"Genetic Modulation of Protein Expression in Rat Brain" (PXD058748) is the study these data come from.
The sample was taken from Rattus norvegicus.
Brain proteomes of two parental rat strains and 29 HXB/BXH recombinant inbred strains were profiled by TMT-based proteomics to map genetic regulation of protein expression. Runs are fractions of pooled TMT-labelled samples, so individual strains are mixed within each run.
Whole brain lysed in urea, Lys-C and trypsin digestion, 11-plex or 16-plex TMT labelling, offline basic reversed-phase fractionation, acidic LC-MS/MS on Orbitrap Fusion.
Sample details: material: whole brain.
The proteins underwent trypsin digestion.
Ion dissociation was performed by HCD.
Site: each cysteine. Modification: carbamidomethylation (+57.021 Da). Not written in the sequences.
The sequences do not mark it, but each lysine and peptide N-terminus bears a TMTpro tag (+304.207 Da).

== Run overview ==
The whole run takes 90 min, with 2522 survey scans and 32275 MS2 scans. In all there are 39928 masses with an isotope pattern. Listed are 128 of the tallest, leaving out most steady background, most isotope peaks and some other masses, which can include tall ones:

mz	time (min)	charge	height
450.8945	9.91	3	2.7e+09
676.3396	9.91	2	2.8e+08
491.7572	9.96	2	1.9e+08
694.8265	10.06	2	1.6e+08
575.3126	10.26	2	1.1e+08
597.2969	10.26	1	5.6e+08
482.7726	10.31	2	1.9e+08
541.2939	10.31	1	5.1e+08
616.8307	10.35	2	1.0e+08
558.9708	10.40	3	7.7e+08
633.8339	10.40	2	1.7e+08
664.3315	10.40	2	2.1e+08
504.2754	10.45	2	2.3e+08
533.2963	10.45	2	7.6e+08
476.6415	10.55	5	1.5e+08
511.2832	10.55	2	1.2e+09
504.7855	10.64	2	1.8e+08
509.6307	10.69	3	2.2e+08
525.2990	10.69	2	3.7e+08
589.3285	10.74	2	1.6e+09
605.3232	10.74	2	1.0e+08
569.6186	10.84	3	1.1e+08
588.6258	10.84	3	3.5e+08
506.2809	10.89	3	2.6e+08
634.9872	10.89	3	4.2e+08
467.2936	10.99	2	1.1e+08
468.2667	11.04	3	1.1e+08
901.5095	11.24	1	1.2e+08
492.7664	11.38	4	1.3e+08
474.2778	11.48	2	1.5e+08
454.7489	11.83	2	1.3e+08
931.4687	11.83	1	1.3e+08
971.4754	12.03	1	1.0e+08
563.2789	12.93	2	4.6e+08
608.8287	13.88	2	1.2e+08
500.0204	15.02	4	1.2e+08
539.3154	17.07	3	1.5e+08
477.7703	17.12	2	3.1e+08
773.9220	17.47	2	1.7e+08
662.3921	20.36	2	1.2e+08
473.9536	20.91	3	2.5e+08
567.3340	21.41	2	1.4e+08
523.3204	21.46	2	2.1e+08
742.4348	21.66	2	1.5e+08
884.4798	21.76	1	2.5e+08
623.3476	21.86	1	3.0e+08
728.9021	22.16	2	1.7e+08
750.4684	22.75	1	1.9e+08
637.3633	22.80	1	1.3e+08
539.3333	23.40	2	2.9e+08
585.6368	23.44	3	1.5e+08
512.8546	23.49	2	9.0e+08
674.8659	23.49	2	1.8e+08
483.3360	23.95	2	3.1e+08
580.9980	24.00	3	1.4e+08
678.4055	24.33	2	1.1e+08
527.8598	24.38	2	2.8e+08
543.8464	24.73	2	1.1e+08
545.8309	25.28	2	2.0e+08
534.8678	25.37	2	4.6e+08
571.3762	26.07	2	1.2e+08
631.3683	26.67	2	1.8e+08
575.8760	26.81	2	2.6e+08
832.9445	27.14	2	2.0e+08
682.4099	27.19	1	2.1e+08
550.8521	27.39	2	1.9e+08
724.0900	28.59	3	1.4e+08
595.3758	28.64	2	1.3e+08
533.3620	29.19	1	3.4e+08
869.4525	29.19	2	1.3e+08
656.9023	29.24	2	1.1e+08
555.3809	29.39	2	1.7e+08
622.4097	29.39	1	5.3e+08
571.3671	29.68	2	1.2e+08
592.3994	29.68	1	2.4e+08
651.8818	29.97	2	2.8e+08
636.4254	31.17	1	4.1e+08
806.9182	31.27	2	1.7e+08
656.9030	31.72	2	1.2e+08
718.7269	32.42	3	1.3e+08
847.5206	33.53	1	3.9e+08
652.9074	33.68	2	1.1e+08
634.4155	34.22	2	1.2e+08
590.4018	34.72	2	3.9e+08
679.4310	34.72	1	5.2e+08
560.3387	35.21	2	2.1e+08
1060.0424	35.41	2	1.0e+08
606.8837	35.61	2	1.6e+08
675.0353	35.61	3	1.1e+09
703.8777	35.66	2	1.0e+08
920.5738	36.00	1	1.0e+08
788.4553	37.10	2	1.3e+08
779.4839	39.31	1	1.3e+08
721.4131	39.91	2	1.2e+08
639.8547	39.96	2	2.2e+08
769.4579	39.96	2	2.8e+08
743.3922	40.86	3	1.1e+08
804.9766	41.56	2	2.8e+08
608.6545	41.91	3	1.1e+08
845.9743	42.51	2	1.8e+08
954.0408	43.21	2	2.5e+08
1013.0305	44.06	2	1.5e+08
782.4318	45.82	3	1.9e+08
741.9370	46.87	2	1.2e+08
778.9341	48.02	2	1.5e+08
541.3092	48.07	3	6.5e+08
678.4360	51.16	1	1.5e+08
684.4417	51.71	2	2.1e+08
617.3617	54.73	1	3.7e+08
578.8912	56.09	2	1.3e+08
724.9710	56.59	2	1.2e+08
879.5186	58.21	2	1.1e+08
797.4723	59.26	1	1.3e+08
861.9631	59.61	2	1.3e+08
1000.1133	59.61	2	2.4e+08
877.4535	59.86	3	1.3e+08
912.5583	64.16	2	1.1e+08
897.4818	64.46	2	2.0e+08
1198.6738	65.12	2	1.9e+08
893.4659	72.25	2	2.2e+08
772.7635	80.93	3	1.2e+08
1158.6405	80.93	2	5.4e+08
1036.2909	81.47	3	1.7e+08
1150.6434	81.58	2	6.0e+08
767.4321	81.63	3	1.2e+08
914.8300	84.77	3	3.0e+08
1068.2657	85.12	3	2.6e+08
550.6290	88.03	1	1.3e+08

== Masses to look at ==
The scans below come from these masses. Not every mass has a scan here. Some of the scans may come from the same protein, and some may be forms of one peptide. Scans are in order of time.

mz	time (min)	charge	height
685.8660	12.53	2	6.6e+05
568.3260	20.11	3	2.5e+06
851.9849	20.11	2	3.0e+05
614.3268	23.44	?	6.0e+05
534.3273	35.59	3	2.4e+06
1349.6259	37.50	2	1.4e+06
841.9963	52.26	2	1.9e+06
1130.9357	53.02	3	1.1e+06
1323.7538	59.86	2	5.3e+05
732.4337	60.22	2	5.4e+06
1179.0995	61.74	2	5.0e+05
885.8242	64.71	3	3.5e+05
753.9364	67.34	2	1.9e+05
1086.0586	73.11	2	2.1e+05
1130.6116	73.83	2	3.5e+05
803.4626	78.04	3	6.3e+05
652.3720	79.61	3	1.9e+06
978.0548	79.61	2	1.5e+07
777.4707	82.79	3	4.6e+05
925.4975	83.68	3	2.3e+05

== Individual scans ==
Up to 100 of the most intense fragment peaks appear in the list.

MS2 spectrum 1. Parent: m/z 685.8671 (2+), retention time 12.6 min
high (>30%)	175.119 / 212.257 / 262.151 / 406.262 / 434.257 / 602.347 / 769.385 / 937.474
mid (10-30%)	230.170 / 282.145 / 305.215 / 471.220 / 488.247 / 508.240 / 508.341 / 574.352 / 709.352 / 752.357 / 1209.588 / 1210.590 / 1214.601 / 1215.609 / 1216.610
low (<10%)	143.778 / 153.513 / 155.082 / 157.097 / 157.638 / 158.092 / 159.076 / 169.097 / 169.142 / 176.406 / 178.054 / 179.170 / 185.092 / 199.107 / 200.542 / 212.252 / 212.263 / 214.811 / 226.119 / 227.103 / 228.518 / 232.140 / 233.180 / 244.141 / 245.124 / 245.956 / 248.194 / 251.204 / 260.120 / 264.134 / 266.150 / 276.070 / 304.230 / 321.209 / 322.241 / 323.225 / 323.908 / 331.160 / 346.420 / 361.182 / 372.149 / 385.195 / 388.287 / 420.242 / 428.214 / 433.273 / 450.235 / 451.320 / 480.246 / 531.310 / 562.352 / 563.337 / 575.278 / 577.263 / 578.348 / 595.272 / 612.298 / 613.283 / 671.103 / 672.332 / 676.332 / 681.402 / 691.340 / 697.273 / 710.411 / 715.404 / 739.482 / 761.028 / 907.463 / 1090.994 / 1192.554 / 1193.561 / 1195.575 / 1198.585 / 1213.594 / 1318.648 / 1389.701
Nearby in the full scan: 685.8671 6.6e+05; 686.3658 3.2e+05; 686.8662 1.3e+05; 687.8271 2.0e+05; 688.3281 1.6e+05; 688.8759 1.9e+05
Fragment ions: 175.12 [y1 +R], 262.15 [y2 +S], 488.25 [y4 +PE], 575.28 [y5 +S], 672.33 [y6 +P], 769.39 [y7 +P], 385.20 [y7 2+], 937.47 [y9 +PA], 434.26 [b1 +E], 531.31 [b2 +P], 602.35 [b3 +A], 158.09 [y1-NH3], 244.14 [y2-H2O], 245.12 [y2-NH3], 471.22 [y4-NH3], 752.36 [y7-NH3], 406.26 [a1], 574.35 [a3], 157.10 [internal-PS-CO], 169.10 [internal-PA], 185.09 [internal-PS], 199.11 [internal-PE-CO], 227.10 [internal-PE], 264.13 [internal-PPS-H2O], 266.15 [internal-PAP], 282.15 [internal-PPS], 450.24 [internal-PAPPS], 508.24 [internal-PPSPE], 595.27 [internal-PPSPES], 305.22 [cleaved tag]
Putative peptide: EPAPPSPESR
Chance of being right: 99%
Source protein: Acyl-CoA-binding domain-containing protein 4 (Acbd4, Q6DGF9)

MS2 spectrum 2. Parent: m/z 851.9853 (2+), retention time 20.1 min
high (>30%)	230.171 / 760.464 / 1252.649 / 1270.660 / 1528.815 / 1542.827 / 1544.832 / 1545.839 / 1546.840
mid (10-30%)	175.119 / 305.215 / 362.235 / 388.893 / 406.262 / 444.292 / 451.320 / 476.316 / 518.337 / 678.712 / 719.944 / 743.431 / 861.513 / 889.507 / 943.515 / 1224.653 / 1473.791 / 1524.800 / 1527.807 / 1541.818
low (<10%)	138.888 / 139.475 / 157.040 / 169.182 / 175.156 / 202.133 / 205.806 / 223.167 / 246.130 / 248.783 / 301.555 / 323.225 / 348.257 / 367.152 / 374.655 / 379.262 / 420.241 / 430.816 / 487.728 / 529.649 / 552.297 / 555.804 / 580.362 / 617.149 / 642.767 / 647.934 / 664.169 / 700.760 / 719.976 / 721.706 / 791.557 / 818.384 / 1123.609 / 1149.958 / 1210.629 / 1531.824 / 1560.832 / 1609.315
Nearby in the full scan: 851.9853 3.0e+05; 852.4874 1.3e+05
Fragment ions: 451.32 [y1 +K], 580.36 [y2 +E], 743.43 [y3 +Y], 943.52 [y5 +EA], 362.24 [b1 +G], 518.34 [b2 +R], 760.46 [b4 +LE], 889.51 [b5 +E], 1123.61 [b7 +AY], 1252.65 [b8 +E], 861.51 [a5], 1224.65 [a8], 305.22 [cleaved tag]
Putative peptide: GRLEEAYEK
Chance of being right: 99%
Source protein: Exocyst complex component 4 (Exoc4, Q62824)

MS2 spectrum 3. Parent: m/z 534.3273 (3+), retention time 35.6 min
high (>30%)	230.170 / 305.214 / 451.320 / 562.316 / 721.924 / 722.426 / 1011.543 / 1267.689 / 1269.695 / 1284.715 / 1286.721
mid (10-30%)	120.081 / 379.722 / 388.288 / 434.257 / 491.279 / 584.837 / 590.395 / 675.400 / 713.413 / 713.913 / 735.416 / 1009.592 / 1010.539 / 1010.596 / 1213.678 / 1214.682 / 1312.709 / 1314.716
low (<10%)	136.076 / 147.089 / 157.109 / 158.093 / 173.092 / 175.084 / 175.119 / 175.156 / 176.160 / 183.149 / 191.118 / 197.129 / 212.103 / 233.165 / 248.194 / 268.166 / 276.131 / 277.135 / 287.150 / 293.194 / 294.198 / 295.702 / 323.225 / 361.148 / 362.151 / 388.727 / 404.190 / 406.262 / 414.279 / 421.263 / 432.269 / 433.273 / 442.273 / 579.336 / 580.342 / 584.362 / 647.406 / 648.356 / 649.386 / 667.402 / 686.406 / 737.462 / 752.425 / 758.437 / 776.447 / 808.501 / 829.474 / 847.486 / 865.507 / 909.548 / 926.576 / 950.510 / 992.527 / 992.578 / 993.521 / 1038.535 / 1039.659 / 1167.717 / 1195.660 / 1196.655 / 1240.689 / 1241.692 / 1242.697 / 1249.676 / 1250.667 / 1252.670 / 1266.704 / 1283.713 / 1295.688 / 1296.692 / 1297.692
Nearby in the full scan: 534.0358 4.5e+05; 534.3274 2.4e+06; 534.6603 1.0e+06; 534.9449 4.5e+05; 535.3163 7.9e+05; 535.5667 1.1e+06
Fragment ions: 451.32 [y1 +K], 926.58 [y5], 1039.66 [y6 +L], 1167.72 [y8 +GA], 584.36 [y8 2+], 434.26 [b1 +E], 491.28 [b2 +G], 562.32 [b3 +A], 675.40 [b4 +L], 776.45 [b5 +T], 847.49 [b6 +A], 590.40 [y2-NH3], 295.70 [y2-NH3 2+], 737.46 [y3-NH3], 808.50 [y4-NH3], 909.55 [y5-NH3], 758.44 [b5-H2O], 829.47 [b6-H2O], 406.26 [a1], 647.41 [a4], 120.08 [imm. F], 305.21 [cleaved tag]
Putative peptide: EGALTAFRK
Chance of being right: 99%
Source protein: 26S proteasome non-ATPase regulatory subunit 6 (Psmd6, Q6PCT9)

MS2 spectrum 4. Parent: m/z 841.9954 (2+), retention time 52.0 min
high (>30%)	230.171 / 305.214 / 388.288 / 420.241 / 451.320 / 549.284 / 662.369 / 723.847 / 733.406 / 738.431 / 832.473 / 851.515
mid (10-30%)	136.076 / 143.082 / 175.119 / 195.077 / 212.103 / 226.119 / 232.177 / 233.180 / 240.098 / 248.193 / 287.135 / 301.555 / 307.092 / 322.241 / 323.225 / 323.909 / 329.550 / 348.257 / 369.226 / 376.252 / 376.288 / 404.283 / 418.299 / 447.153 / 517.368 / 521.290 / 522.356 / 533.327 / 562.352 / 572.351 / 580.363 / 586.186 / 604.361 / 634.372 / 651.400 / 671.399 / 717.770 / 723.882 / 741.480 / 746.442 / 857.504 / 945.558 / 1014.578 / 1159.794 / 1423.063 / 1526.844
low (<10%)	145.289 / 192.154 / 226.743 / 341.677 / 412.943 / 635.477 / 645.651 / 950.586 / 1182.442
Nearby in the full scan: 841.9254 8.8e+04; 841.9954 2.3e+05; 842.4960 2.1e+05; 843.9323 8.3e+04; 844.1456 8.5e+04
Fragment ions: 451.32 [y1 +K], 580.36 [y2 +E], 651.40 [y3 +A], 738.43 [y4 +S], 851.52 [y5 +L], 950.59 [y6 +V], 420.24 [b1 +D], 549.28 [b2 +E], 662.37 [b3 +I], 733.41 [b4 +A], 832.47 [b5 +V], 945.56 [b6 +L], 562.35 [y2-H2O], 1014.58 [b7-H2O], 521.29 [a2], 634.37 [a3], 305.21 [cleaved tag]
Putative peptide: DEIAVLSAEK
Chance of being right: 99%
Source protein: Mitochondria-eating protein (Spata18, Q6AYL6)

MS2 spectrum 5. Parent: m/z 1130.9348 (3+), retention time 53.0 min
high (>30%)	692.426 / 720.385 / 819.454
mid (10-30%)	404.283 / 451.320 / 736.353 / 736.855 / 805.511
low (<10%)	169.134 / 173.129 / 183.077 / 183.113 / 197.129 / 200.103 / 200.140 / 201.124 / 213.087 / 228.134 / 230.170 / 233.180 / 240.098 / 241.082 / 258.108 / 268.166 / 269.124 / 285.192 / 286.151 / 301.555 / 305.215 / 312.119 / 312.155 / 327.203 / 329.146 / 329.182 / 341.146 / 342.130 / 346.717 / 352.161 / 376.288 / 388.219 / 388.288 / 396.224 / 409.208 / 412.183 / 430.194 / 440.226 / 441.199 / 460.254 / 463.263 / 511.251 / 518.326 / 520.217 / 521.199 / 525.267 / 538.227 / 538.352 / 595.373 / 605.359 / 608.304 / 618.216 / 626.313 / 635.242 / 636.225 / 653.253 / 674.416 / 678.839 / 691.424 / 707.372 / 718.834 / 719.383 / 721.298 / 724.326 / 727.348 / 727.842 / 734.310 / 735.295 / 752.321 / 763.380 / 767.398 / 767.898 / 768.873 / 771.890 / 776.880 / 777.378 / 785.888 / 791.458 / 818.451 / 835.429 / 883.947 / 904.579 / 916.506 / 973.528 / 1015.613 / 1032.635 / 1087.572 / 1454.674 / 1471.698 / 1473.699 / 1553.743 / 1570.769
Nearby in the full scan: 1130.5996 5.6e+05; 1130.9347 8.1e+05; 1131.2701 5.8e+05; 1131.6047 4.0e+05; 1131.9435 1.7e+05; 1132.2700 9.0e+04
Fragment ions: 451.32 [y1 +K], 538.35 [y2 +S], 595.37 [y3 +G], 692.43 [y4 +P], 346.72 [y4 2+], 805.51 [y5 +I], 904.58 [y6 +V], 1032.64 [y7 +Q], 404.28 [b1 +V], 518.33 [b2 +N], 605.36 [b3 +S], 720.39 [b4 +D], 819.45 [b5 +V], 916.51 [b6 +P], 973.53 [b7 +G], 1087.57 [b8 +N], 674.42 [y4-H2O], 1015.61 [y7-NH3], 1471.70 [b12-CH4SO], 1570.77 [b13-CH4SO], 376.29 [a1], 791.46 [a5], 169.13 [internal-VP-CO], 173.13 [internal-TV-CO], 183.11 [internal-TV-H2O], 197.13 [internal-VP], 200.10 [internal-AQ], 200.14 [internal-VQ-CO], 201.12 [internal-TV], 228.13 [internal-VQ], 240.10 [internal-QE-H2O], 258.11 [internal-QE], 268.17 [internal-PVA], 269.12 [internal-PGN], 312.16 [internal-DVP], 327.20 [internal-VQV], 329.15 [internal-AQE], 329.18 [internal-TVQ], 396.22 [internal-PVAQ], 430.19 [internal-AQET], 525.27 [internal-PVAQE], 626.31 [internal-PVAQET], 305.22 [cleaved tag]
Putative peptide: VNSDVPGNM[Oxidation]ADDVPVAQETVQVIPGSK
Chance of being right: 99%
Source protein: Oxysterol-binding protein (Osbpl2, A6KMB6)

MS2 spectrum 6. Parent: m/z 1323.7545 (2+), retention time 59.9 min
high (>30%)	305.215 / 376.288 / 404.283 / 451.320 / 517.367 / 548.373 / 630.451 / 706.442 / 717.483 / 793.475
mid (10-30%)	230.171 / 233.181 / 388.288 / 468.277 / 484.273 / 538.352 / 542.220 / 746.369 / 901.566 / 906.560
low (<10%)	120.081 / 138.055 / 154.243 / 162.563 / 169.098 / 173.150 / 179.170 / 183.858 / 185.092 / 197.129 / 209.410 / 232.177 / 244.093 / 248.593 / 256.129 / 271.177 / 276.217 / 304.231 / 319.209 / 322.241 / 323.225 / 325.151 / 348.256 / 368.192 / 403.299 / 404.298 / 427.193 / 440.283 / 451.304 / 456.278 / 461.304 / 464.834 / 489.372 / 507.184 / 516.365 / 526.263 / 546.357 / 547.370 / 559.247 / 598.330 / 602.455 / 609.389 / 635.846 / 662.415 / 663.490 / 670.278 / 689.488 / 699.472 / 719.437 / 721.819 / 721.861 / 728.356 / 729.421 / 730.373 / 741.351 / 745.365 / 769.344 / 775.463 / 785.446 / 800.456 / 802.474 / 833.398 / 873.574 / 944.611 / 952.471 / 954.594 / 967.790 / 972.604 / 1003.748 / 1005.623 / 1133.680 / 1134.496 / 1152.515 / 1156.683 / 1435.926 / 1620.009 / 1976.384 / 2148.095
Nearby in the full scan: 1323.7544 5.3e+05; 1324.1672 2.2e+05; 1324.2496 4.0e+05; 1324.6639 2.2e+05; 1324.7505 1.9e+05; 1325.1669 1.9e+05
Fragment ions: 451.32 [y1 +K], 538.35 [y2 +S], 609.39 [y3 +A], 706.44 [y4 +P], 793.48 [y5 +S], 906.56 [y6 +L], 1005.62 [y7 +V], 1133.68 [y8 +Q], 404.28 [b1 +V], 517.37 [b2 +L], 630.45 [b3 +L], 717.48 [b4 +S], 901.57 [b6 +PS], 972.60 [b7 +A], 1156.68 [b9 +PS], 775.46 [y5-H2O], 699.47 [b4-H2O], 954.59 [b7-H2O], 376.29 [a1], 489.37 [a2], 602.46 [a3], 689.49 [a4], 873.57 [a6], 944.61 [a7], 169.10 [internal-AP], 185.09 [internal-SP], 244.09 [internal-QD], 256.13 [internal-PSA], 427.19 [internal-PSGGQ], 542.22 [internal-PSGGQD], 305.22 [cleaved tag]
Putative peptide: VLLSPSAPSGGQDQVLSPASK
Chance of being right: 99%
Source protein: Tumor protein p53 binding protein, 2 (Tp53bp2, A0A8I6AMB5)

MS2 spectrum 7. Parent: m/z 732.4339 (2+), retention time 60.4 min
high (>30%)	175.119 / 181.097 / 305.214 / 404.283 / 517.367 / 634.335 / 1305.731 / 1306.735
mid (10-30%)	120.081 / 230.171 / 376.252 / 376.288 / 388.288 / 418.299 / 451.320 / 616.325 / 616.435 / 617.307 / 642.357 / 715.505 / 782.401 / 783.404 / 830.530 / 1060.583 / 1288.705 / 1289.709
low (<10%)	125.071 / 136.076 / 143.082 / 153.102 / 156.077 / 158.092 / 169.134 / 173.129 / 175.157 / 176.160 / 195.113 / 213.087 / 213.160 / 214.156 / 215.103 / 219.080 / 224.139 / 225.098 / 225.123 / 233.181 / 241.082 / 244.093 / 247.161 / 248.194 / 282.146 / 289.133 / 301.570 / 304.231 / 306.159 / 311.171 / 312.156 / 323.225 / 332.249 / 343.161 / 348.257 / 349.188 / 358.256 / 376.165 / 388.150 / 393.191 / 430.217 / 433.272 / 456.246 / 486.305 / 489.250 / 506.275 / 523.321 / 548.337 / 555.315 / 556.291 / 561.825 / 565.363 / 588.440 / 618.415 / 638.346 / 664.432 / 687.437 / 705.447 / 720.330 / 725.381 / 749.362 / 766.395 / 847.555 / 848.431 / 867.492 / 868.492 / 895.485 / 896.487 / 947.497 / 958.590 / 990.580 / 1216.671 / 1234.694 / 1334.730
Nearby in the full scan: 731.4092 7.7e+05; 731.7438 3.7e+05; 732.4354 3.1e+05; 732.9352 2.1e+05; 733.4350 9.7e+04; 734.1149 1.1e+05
Fragment ions: 175.12 [y1 +R], 306.16 [y2 +M], 393.19 [y3 +S], 506.28 [y4 +L], 634.34 [y5 +Q], 749.36 [y6 +D], 848.43 [y7 +V], 947.50 [y8 +V], 1060.58 [y9 +L], 404.28 [b1 +V], 517.37 [b2 +L], 616.44 [b3 +V], 715.51 [b4 +V], 830.53 [b5 +D], 958.59 [b6 +Q], 158.09 [y1-NH3], 289.13 [y2-NH3], 376.17 [y3-NH3], 489.25 [y4-NH3], 616.33 [y5-H2O], 617.31 [y5-NH3], 376.29 [a1], 588.44 [a3], 343.16 [internal-VDQ], 456.25 [internal-VDQL], 305.21 [cleaved tag]
Putative peptide: VLVVDQLSMR
Chance of being right: 99%
Source protein: Syntaxin-binding protein 1 (Stxbp1, P61765)

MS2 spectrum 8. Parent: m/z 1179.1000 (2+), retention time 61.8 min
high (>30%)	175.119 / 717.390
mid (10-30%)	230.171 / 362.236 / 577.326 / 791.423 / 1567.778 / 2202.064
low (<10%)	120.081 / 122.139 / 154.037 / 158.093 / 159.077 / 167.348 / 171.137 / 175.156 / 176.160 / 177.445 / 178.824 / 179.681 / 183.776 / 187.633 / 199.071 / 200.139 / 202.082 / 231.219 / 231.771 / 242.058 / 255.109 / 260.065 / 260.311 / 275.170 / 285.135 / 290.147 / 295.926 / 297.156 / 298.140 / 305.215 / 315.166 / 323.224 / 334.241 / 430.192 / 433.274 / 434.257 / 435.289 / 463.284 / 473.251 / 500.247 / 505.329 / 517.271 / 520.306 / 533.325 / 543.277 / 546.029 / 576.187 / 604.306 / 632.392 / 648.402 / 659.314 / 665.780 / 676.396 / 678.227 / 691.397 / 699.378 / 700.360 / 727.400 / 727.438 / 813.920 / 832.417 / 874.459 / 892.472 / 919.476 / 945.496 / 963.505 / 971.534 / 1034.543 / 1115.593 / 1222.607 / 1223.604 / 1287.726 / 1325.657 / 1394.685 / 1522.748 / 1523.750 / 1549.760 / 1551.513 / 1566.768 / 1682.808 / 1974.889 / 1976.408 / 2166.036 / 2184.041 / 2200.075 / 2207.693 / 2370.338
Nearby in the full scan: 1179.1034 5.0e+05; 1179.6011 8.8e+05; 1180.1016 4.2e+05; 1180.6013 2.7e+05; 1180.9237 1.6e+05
Fragment ions: 175.12 [y1 +R], 290.15 [y2 +D], 517.27 [y4 +NL], 604.31 [y5 +S], 717.39 [y6 +I], 832.42 [y7 +D], 1222.61 [y11], 1394.69 [y13 +AT], 1566.77 [y15 +TA], 362.24 [b1 +G], 463.28 [b2 +T], 520.31 [b3 +G], 577.33 [b4 +G], 676.40 [b5 +V], 791.42 [b6 +D], 892.47 [b7 +T], 963.51 [b8 +A], 1034.54 [b9 +A], 158.09 [y1-NH3], 500.25 [y4-NH3], 699.38 [y6-H2O], 700.36 [y6-NH3], 1549.76 [y15-NH3], 874.46 [b7-H2O], 945.50 [b8-H2O], 2166.04 [b20-NH3], 334.24 [a1], 435.29 [a2], 648.40 [a5], 159.08 [internal-TG], 202.08 [internal-SN], 297.16 [internal-ISN-H2O], 315.17 [internal-ISN], 430.19 [internal-DISN], 120.08 [imm. F], 305.22 [cleaved tag], 1223.60 [y11 isotope]
Putative peptide: GTGGVDTAATGSVFDISNLDR
Chance of being right: 99%
Source protein: a variant or close relative of Creatine kinase U-type, mitochondrial (Ckmt1, P25809)

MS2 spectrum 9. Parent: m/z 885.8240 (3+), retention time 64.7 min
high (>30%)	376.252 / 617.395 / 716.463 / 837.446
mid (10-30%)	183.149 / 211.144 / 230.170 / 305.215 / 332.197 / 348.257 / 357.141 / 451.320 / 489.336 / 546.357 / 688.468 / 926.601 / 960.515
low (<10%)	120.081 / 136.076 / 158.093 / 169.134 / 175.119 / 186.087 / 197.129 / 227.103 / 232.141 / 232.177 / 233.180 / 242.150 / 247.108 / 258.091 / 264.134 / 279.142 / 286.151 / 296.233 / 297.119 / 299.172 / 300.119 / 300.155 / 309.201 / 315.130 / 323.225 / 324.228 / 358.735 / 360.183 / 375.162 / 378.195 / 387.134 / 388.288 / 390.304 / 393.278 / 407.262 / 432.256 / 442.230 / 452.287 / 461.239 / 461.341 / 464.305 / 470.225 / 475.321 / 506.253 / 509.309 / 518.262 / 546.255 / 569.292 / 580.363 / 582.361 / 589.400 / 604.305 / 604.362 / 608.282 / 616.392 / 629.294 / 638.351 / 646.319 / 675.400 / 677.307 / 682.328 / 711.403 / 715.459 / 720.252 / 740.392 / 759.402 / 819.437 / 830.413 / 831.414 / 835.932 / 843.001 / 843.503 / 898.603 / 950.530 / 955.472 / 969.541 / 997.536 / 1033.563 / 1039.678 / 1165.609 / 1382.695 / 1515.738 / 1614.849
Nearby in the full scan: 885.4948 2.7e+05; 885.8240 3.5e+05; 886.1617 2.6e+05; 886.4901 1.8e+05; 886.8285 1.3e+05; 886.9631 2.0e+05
Fragment ions: 451.32 [y1 +K], 475.32 [b2 +VA], 546.36 [b3 +A], 617.40 [b4 +A], 716.46 [b5 +V], 589.40 [a4], 688.47 [a5], 242.15 [internal-AAV], 305.22 [cleaved tag]
Putative peptide: VAAAVPHADTQASEVPVAADK
Chance of being right: 55%
Source protein: Spen family transcriptional repressor (Spen, F1M816), if the peptide is right

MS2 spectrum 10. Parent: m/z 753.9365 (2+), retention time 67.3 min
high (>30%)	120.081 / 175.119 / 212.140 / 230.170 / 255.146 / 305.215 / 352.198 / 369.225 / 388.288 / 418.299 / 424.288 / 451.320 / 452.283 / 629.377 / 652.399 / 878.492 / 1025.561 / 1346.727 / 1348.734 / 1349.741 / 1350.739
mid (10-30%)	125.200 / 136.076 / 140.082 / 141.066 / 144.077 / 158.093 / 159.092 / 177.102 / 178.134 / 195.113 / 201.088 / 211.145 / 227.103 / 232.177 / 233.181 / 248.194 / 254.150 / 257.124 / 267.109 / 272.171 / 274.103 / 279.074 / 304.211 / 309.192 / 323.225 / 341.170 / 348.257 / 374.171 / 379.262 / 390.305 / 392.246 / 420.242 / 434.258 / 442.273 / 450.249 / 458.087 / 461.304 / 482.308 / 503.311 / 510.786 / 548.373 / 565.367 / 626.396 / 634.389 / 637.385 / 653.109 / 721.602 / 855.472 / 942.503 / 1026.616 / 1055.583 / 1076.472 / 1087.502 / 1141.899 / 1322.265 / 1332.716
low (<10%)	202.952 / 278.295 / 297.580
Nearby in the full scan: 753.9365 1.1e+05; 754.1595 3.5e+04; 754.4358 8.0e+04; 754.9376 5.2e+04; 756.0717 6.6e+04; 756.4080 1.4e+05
Fragment ions: 175.12 [y1 +R], 272.17 [y2 +P], 369.23 [y3 +P], 482.31 [y4 +I], 629.38 [y5 +F], 855.47 [y7 +PE], 942.50 [y8 +S], 1055.58 [y9 +L], 452.28 [b1 +F], 565.37 [b2 +L], 652.40 [b3 +S], 878.49 [b5 +PE], 1025.56 [b6 +F], 158.09 [y1-NH3], 255.15 [y2-NH3], 352.20 [y3-NH3], 634.39 [b3-H2O], 424.29 [a1], 374.17 [internal-PEF], 120.08 [imm. F], 305.22 [cleaved tag]
Putative peptide: FLSPEFIPPR
Chance of being right: 99%
Source protein: Large ribosomal subunit protein bL19m (Mrpl19, A6IAH2)

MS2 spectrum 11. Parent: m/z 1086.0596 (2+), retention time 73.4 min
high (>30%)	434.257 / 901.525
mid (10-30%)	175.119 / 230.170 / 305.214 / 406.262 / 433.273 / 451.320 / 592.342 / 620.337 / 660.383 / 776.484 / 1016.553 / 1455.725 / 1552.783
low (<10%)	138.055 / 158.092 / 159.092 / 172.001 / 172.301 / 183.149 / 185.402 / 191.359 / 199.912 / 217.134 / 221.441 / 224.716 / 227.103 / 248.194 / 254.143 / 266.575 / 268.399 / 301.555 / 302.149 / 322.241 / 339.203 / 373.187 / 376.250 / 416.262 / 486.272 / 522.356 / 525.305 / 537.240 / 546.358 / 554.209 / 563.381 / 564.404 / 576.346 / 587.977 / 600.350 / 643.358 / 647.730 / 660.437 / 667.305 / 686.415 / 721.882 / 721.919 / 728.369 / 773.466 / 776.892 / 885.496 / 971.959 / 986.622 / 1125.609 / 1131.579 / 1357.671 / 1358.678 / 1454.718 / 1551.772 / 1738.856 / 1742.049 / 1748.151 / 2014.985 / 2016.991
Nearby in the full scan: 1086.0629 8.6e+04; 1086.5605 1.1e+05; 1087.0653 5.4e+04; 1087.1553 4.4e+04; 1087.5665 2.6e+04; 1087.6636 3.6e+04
Fragment ions: 175.12 [y1 +R], 416.26 [y4 +GAL], 660.38 [y6 +PF], 773.47 [y7 +L], 901.53 [y8 +Q], 1016.55 [y9 +D], 1131.58 [y10 +D], 1357.67 [y12 +PE], 1454.72 [y13 +P], 1551.77 [y14 +P], 434.26 [b1 +E], 620.34 [b2 +W], 158.09 [y1-NH3], 643.36 [y6-NH3], 406.26 [a1], 592.34 [a2], 227.10 [internal-PE], 302.15 [internal-PFG], 339.20 [internal-QLP], 373.19 [internal-PFGA], 486.27 [internal-QLPF], 554.21 [internal-PPEDD], 159.09 [imm. W], 305.21 [cleaved tag], 1358.68 [y12 isotope]
Putative peptide: EWPPPEDDQLPFGALR
Chance of being right: 99%
Source protein: Exonuclease 3'-5' domain-containing protein 2 (Exd2, B2GUW4)

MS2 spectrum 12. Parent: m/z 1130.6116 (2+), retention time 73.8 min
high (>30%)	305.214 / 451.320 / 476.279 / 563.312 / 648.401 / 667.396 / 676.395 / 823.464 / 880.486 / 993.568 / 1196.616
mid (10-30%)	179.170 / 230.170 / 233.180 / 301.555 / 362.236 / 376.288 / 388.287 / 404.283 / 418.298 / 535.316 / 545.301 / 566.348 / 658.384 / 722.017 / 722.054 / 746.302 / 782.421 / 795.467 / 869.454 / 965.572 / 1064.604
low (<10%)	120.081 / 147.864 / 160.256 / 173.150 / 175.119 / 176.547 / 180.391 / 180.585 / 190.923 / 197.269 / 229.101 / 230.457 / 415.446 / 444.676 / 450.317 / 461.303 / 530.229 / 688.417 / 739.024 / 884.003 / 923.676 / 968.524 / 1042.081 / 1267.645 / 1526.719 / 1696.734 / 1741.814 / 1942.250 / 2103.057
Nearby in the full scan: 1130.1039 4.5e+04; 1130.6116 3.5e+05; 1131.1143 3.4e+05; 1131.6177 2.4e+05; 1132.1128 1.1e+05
Fragment ions: 451.32 [y1 +K], 566.35 [y2 +D], 667.40 [y3 +T], 782.42 [y4 +D], 869.45 [y5 +S], 968.52 [y6 +V], 1196.62 [y8 +PM], 1267.65 [y9 +A], 362.24 [b1 +G], 476.28 [b2 +N], 563.31 [b3 +S], 676.40 [b4 +I], 823.46 [b5 +F], 880.49 [b6 +G], 993.57 [b7 +L], 1064.60 [b8 +A], 545.30 [b3-H2O], 658.38 [b4-H2O], 535.32 [a3], 648.40 [a4], 795.47 [a5], 965.57 [a7], 229.10 [internal-PM], 530.23 [internal-PMVSD], 120.08 [imm. F], 305.21 [cleaved tag]
Putative peptide: GNSIFGLAPMVSDTDK
Chance of being right: 99%
Source protein: Alkaline phosphatase, tissue-nonspecific isozyme (Alpl, P08289)

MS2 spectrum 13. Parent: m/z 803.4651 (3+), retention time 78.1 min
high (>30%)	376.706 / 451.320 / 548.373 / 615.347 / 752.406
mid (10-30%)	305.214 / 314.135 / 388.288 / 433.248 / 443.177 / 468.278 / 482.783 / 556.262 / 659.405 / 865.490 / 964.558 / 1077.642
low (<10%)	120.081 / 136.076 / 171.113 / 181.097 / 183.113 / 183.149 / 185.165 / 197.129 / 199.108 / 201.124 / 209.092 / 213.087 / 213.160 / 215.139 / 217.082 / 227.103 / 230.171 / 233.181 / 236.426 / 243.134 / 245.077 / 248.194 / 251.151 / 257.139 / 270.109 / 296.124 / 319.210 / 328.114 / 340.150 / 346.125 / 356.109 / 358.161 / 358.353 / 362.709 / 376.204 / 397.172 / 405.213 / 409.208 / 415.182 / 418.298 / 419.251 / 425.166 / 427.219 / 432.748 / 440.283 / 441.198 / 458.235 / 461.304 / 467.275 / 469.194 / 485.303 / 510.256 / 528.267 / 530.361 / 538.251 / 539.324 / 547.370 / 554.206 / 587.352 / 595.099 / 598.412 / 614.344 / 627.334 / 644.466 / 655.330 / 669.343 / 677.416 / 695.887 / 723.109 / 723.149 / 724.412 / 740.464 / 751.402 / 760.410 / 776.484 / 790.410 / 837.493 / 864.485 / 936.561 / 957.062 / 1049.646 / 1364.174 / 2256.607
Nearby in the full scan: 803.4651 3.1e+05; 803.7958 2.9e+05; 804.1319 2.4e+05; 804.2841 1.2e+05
Fragment ions: 451.32 [y1 +K], 548.37 [y2 +P], 677.42 [y3 +E], 776.48 [y4 +V], 468.28 [b1 +Y], 615.35 [b2 +F], 752.41 [b3 +H], 376.71 [b3 2+], 865.49 [b4 +L], 433.25 [b4 2+], 964.56 [b5 +V], 482.78 [b5 2+], 1077.64 [b6 +L], 539.32 [b6 2+], 695.89 [b9 2+ +PTD], 760.41 [b10 2+ +E], 530.36 [y2-H2O], 659.41 [y3-H2O], 751.40 [b10-H2O 2+], 440.28 [a1], 587.35 [a2], 724.41 [a3], 837.49 [a4], 936.56 [a5], 1049.65 [a6], 171.11 [internal-PT-CO], 181.10 [internal-PT-H2O], 185.17 [internal-LV-CO], 199.11 [internal-PT], 209.09 [internal-EP-H2O], 213.16 [internal-LV], 215.14 [internal-EL-CO], 217.08 [internal-TD], 227.10 [internal-EP], 243.13 [internal-EL], 245.08 [internal-DE], 251.15 [internal-HL], 296.12 [internal-PTD-H2O], 314.14 [internal-PTD], 328.11 [internal-TDE-H2O], 340.15 [internal-DEL-H2O], 346.13 [internal-TDE], 358.16 [internal-DEL], 427.22 [internal-LPTD], 443.18 [internal-PTDE], 556.26 [internal-PTDEL], 655.33 [internal-PTDELV], 120.08 [imm. F], 136.08 [imm. Y], 305.21 [cleaved tag]
Putative peptide: YFHLVLPTDELVEPK
Chance of being right: 99%
Source protein: Plexin-D1 (Plxnd1, D4AA77)

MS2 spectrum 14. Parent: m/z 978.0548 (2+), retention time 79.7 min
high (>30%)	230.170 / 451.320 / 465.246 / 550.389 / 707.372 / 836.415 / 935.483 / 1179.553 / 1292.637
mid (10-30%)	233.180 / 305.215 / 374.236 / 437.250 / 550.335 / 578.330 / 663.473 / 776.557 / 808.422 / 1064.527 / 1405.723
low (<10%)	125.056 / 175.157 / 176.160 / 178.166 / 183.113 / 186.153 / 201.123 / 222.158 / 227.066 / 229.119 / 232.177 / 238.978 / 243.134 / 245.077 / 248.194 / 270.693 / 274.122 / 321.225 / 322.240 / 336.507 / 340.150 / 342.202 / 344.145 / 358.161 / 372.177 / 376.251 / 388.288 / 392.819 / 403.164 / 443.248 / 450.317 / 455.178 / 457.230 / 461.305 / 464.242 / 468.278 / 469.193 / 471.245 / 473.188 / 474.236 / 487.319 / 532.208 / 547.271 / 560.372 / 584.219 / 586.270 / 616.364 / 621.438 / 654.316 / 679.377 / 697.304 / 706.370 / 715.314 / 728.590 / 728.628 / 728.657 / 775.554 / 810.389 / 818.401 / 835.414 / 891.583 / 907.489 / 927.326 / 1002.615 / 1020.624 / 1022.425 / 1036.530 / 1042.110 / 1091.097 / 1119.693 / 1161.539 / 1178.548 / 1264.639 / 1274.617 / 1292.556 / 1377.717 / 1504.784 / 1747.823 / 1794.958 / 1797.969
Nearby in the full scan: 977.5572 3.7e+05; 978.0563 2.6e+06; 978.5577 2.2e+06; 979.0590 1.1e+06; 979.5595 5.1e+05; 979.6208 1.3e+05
Fragment ions: 451.32 [y1 +K], 550.39 [y2 +V], 663.47 [y3 +I], 776.56 [y4 +L], 891.58 [y5 +D], 1020.62 [y6 +E], 1119.69 [y7 +V], 465.25 [b1 +C], 578.33 [b2 +L], 707.37 [b3 +E], 836.42 [b4 +E], 935.48 [b5 +V], 1064.53 [b6 +E], 1179.55 [b7 +D], 1292.64 [b8 +L], 1405.72 [b9 +I], 1504.78 [b10 +V], 1002.62 [y6-H2O], 616.36 [y8-NH3 2+], 818.40 [b4-H2O], 1161.54 [b7-H2O], 1274.62 [b8-H2O], 437.25 [a1], 550.34 [a2], 679.38 [a3], 808.42 [a4], 907.49 [a5], 1036.53 [a6], 1264.64 [a8], 201.12 [internal-EV-CO], 227.07 [internal-ED-H2O], 229.12 [internal-EV], 243.13 [internal-LE], 245.08 [internal-ED], 340.15 [internal-EEV-H2O], 342.20 [internal-DLI], 344.15 [internal-VED], 358.16 [internal-EEV], 372.18 [internal-LEE], 457.23 [internal-VEDL], 471.25 [internal-LEEV], 473.19 [internal-EVED], 305.22 [cleaved tag]
Putative peptide: CLEEVEDLIVK
Chance of being right: 99%
Source protein: 4-aminobutyrate aminotransferase, mitochondrial (Abat, P50554)

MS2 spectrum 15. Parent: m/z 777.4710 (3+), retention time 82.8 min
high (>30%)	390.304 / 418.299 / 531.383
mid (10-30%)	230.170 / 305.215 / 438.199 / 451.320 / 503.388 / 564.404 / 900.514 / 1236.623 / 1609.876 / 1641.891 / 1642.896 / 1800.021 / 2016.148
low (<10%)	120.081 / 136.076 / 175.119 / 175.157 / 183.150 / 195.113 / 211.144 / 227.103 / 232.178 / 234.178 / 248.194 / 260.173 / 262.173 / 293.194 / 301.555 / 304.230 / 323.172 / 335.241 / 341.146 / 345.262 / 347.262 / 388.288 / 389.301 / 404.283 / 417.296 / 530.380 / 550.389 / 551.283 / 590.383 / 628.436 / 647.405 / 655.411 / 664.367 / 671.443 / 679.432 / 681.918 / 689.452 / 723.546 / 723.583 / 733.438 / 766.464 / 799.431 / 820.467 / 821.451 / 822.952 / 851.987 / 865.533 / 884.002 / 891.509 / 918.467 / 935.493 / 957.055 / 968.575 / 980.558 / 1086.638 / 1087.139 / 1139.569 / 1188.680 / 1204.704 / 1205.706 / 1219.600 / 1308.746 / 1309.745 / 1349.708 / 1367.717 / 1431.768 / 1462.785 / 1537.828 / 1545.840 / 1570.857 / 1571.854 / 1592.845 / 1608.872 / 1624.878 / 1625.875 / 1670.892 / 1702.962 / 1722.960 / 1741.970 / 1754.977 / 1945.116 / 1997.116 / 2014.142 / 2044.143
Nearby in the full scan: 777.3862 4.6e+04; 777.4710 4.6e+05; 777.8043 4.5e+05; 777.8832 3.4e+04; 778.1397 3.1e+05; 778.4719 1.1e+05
Fragment ions: 451.32 [y1 +K], 564.40 [y2 +L], 679.43 [y3 +D], 766.46 [y4 +S], 865.53 [y5 +V], 980.56 [y6 +D], 681.92 [y9 2+ +ILR], 1702.96 [y12 +PQD], 851.99 [y12 2+], 1800.02 [y13 +P], 900.51 [y13 2+], 957.06 [y14 2+ +I], 418.30 [b1 +L], 531.38 [b2 +I], 628.44 [b3 +P], 968.58 [b6 +PQD], 733.44 [b10 2+], 884.00 [b13 2+ +VSD], 891.51 [y13-H2O 2+], 390.30 [a1], 503.39 [a2], 183.15 [internal-IP-CO], 195.11 [internal-PP], 211.14 [internal-IP], 323.17 [internal-PPQ], 341.15 [internal-PQD], 438.20 [internal-PPQD], 551.28 [internal-PPQDI], 664.37 [internal-PPQDIL], 305.22 [cleaved tag]
Putative peptide: LIPPQDILRDVSDLK
Chance of being right: 99%
Source protein: Exocyst complex component 4 (Exoc4, Q62824)

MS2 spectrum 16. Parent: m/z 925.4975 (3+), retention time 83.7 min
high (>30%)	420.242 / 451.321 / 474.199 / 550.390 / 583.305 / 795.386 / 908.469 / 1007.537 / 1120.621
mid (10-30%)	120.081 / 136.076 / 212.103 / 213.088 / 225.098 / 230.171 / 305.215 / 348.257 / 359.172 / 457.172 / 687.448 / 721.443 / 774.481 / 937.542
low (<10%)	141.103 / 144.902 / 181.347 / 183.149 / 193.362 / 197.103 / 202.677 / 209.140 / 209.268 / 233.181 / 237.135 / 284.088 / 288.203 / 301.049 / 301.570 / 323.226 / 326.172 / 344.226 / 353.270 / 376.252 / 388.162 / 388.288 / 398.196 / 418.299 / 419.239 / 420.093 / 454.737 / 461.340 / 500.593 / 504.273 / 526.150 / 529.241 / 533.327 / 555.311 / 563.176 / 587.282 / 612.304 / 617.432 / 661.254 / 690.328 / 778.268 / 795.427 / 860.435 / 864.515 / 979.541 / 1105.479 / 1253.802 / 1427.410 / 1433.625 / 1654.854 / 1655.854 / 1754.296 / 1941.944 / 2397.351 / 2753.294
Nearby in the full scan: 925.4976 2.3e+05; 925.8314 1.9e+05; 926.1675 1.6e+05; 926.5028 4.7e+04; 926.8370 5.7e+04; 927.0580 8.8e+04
Fragment ions: 451.32 [y1 +K], 550.39 [y2 +V], 687.45 [y3 +H], 344.23 [y3 2+], 774.48 [y4 +S], 937.54 [y5 +Y], 1654.85 [y11], 420.24 [b1 +D], 583.31 [b2 +Y], 795.39 [b4 +PD], 908.47 [b5 +L], 1007.54 [b6 +V], 1120.62 [b7 +L], 555.31 [a2], 979.54 [a6], 197.10 [internal-SH-CO], 209.14 [internal-HV-CO], 212.10 [internal-PN], 213.09 [internal-PD], 225.10 [internal-SH], 237.14 [internal-HV], 326.17 [internal-PDL], 359.17 [internal-PNF], 388.16 [internal-YSH], 474.20 [internal-PNFD], 120.08 [imm. F], 136.08 [imm. Y], 305.22 [cleaved tag], 1655.85 [y11 isotope]
Putative peptide: DYPDLVLPNFDMLYSHVK
Chance of being right: 99%
Source protein: Exportin-5 (Xpo5, A0A8I6AKL8)

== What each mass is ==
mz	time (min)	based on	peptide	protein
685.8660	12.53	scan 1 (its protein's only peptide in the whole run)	EPAPPSPESR	Acbd4 (rests on one peptide)
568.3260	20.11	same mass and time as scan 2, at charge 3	GRLEEAYEK	Exoc4
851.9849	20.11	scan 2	GRLEEAYEK	Exoc4
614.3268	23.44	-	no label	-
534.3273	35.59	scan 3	EGALTAFRK	Psmd6
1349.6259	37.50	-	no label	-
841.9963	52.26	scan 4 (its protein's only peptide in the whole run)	DEIAVLSAEK	Spata18 (rests on one peptide)
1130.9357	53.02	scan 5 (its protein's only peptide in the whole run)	VNSDVPGNM[Oxidation]ADDVPVAQETVQVIPGSK	Osbpl2 (rests on one peptide)
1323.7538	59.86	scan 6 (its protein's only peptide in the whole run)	VLLSPSAPSGGQDQVLSPASK	Tp53bp2 (rests on one peptide)
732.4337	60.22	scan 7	VLVVDQLSMR	Stxbp1
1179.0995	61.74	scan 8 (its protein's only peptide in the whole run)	GTGGVDTAATGSVFDISNLDR	a variant or close relative of Ckmt1 (rests on one peptide)
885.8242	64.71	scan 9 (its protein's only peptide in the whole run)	VAAAVPHADTQASEVPVAADK (uncertain)	Spen, if the peptide is right (rests on one peptide)
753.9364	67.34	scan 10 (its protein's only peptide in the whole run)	FLSPEFIPPR	Mrpl19 (rests on one peptide)
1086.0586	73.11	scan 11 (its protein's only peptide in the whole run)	EWPPPEDDQLPFGALR	Exd2 (rests on one peptide)
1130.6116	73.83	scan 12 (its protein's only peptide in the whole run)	GNSIFGLAPMVSDTDK	Alpl (rests on one peptide)
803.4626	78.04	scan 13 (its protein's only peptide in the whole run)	YFHLVLPTDELVEPK	Plxnd1 (rests on one peptide)
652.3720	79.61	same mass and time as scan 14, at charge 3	CLEEVEDLIVK	Abat
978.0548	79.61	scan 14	CLEEVEDLIVK	Abat
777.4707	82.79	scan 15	LIPPQDILRDVSDLK	Exoc4
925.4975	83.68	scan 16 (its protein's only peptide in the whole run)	DYPDLVLPNFDMLYSHVK	Xpo5 (rests on one peptide)

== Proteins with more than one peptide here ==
- Scans 2 and 15: 2 peptides of Exocyst complex component 4 (Exoc4, Q62824). These scans cover residues 45-53 and 695-709 of its 975 residues.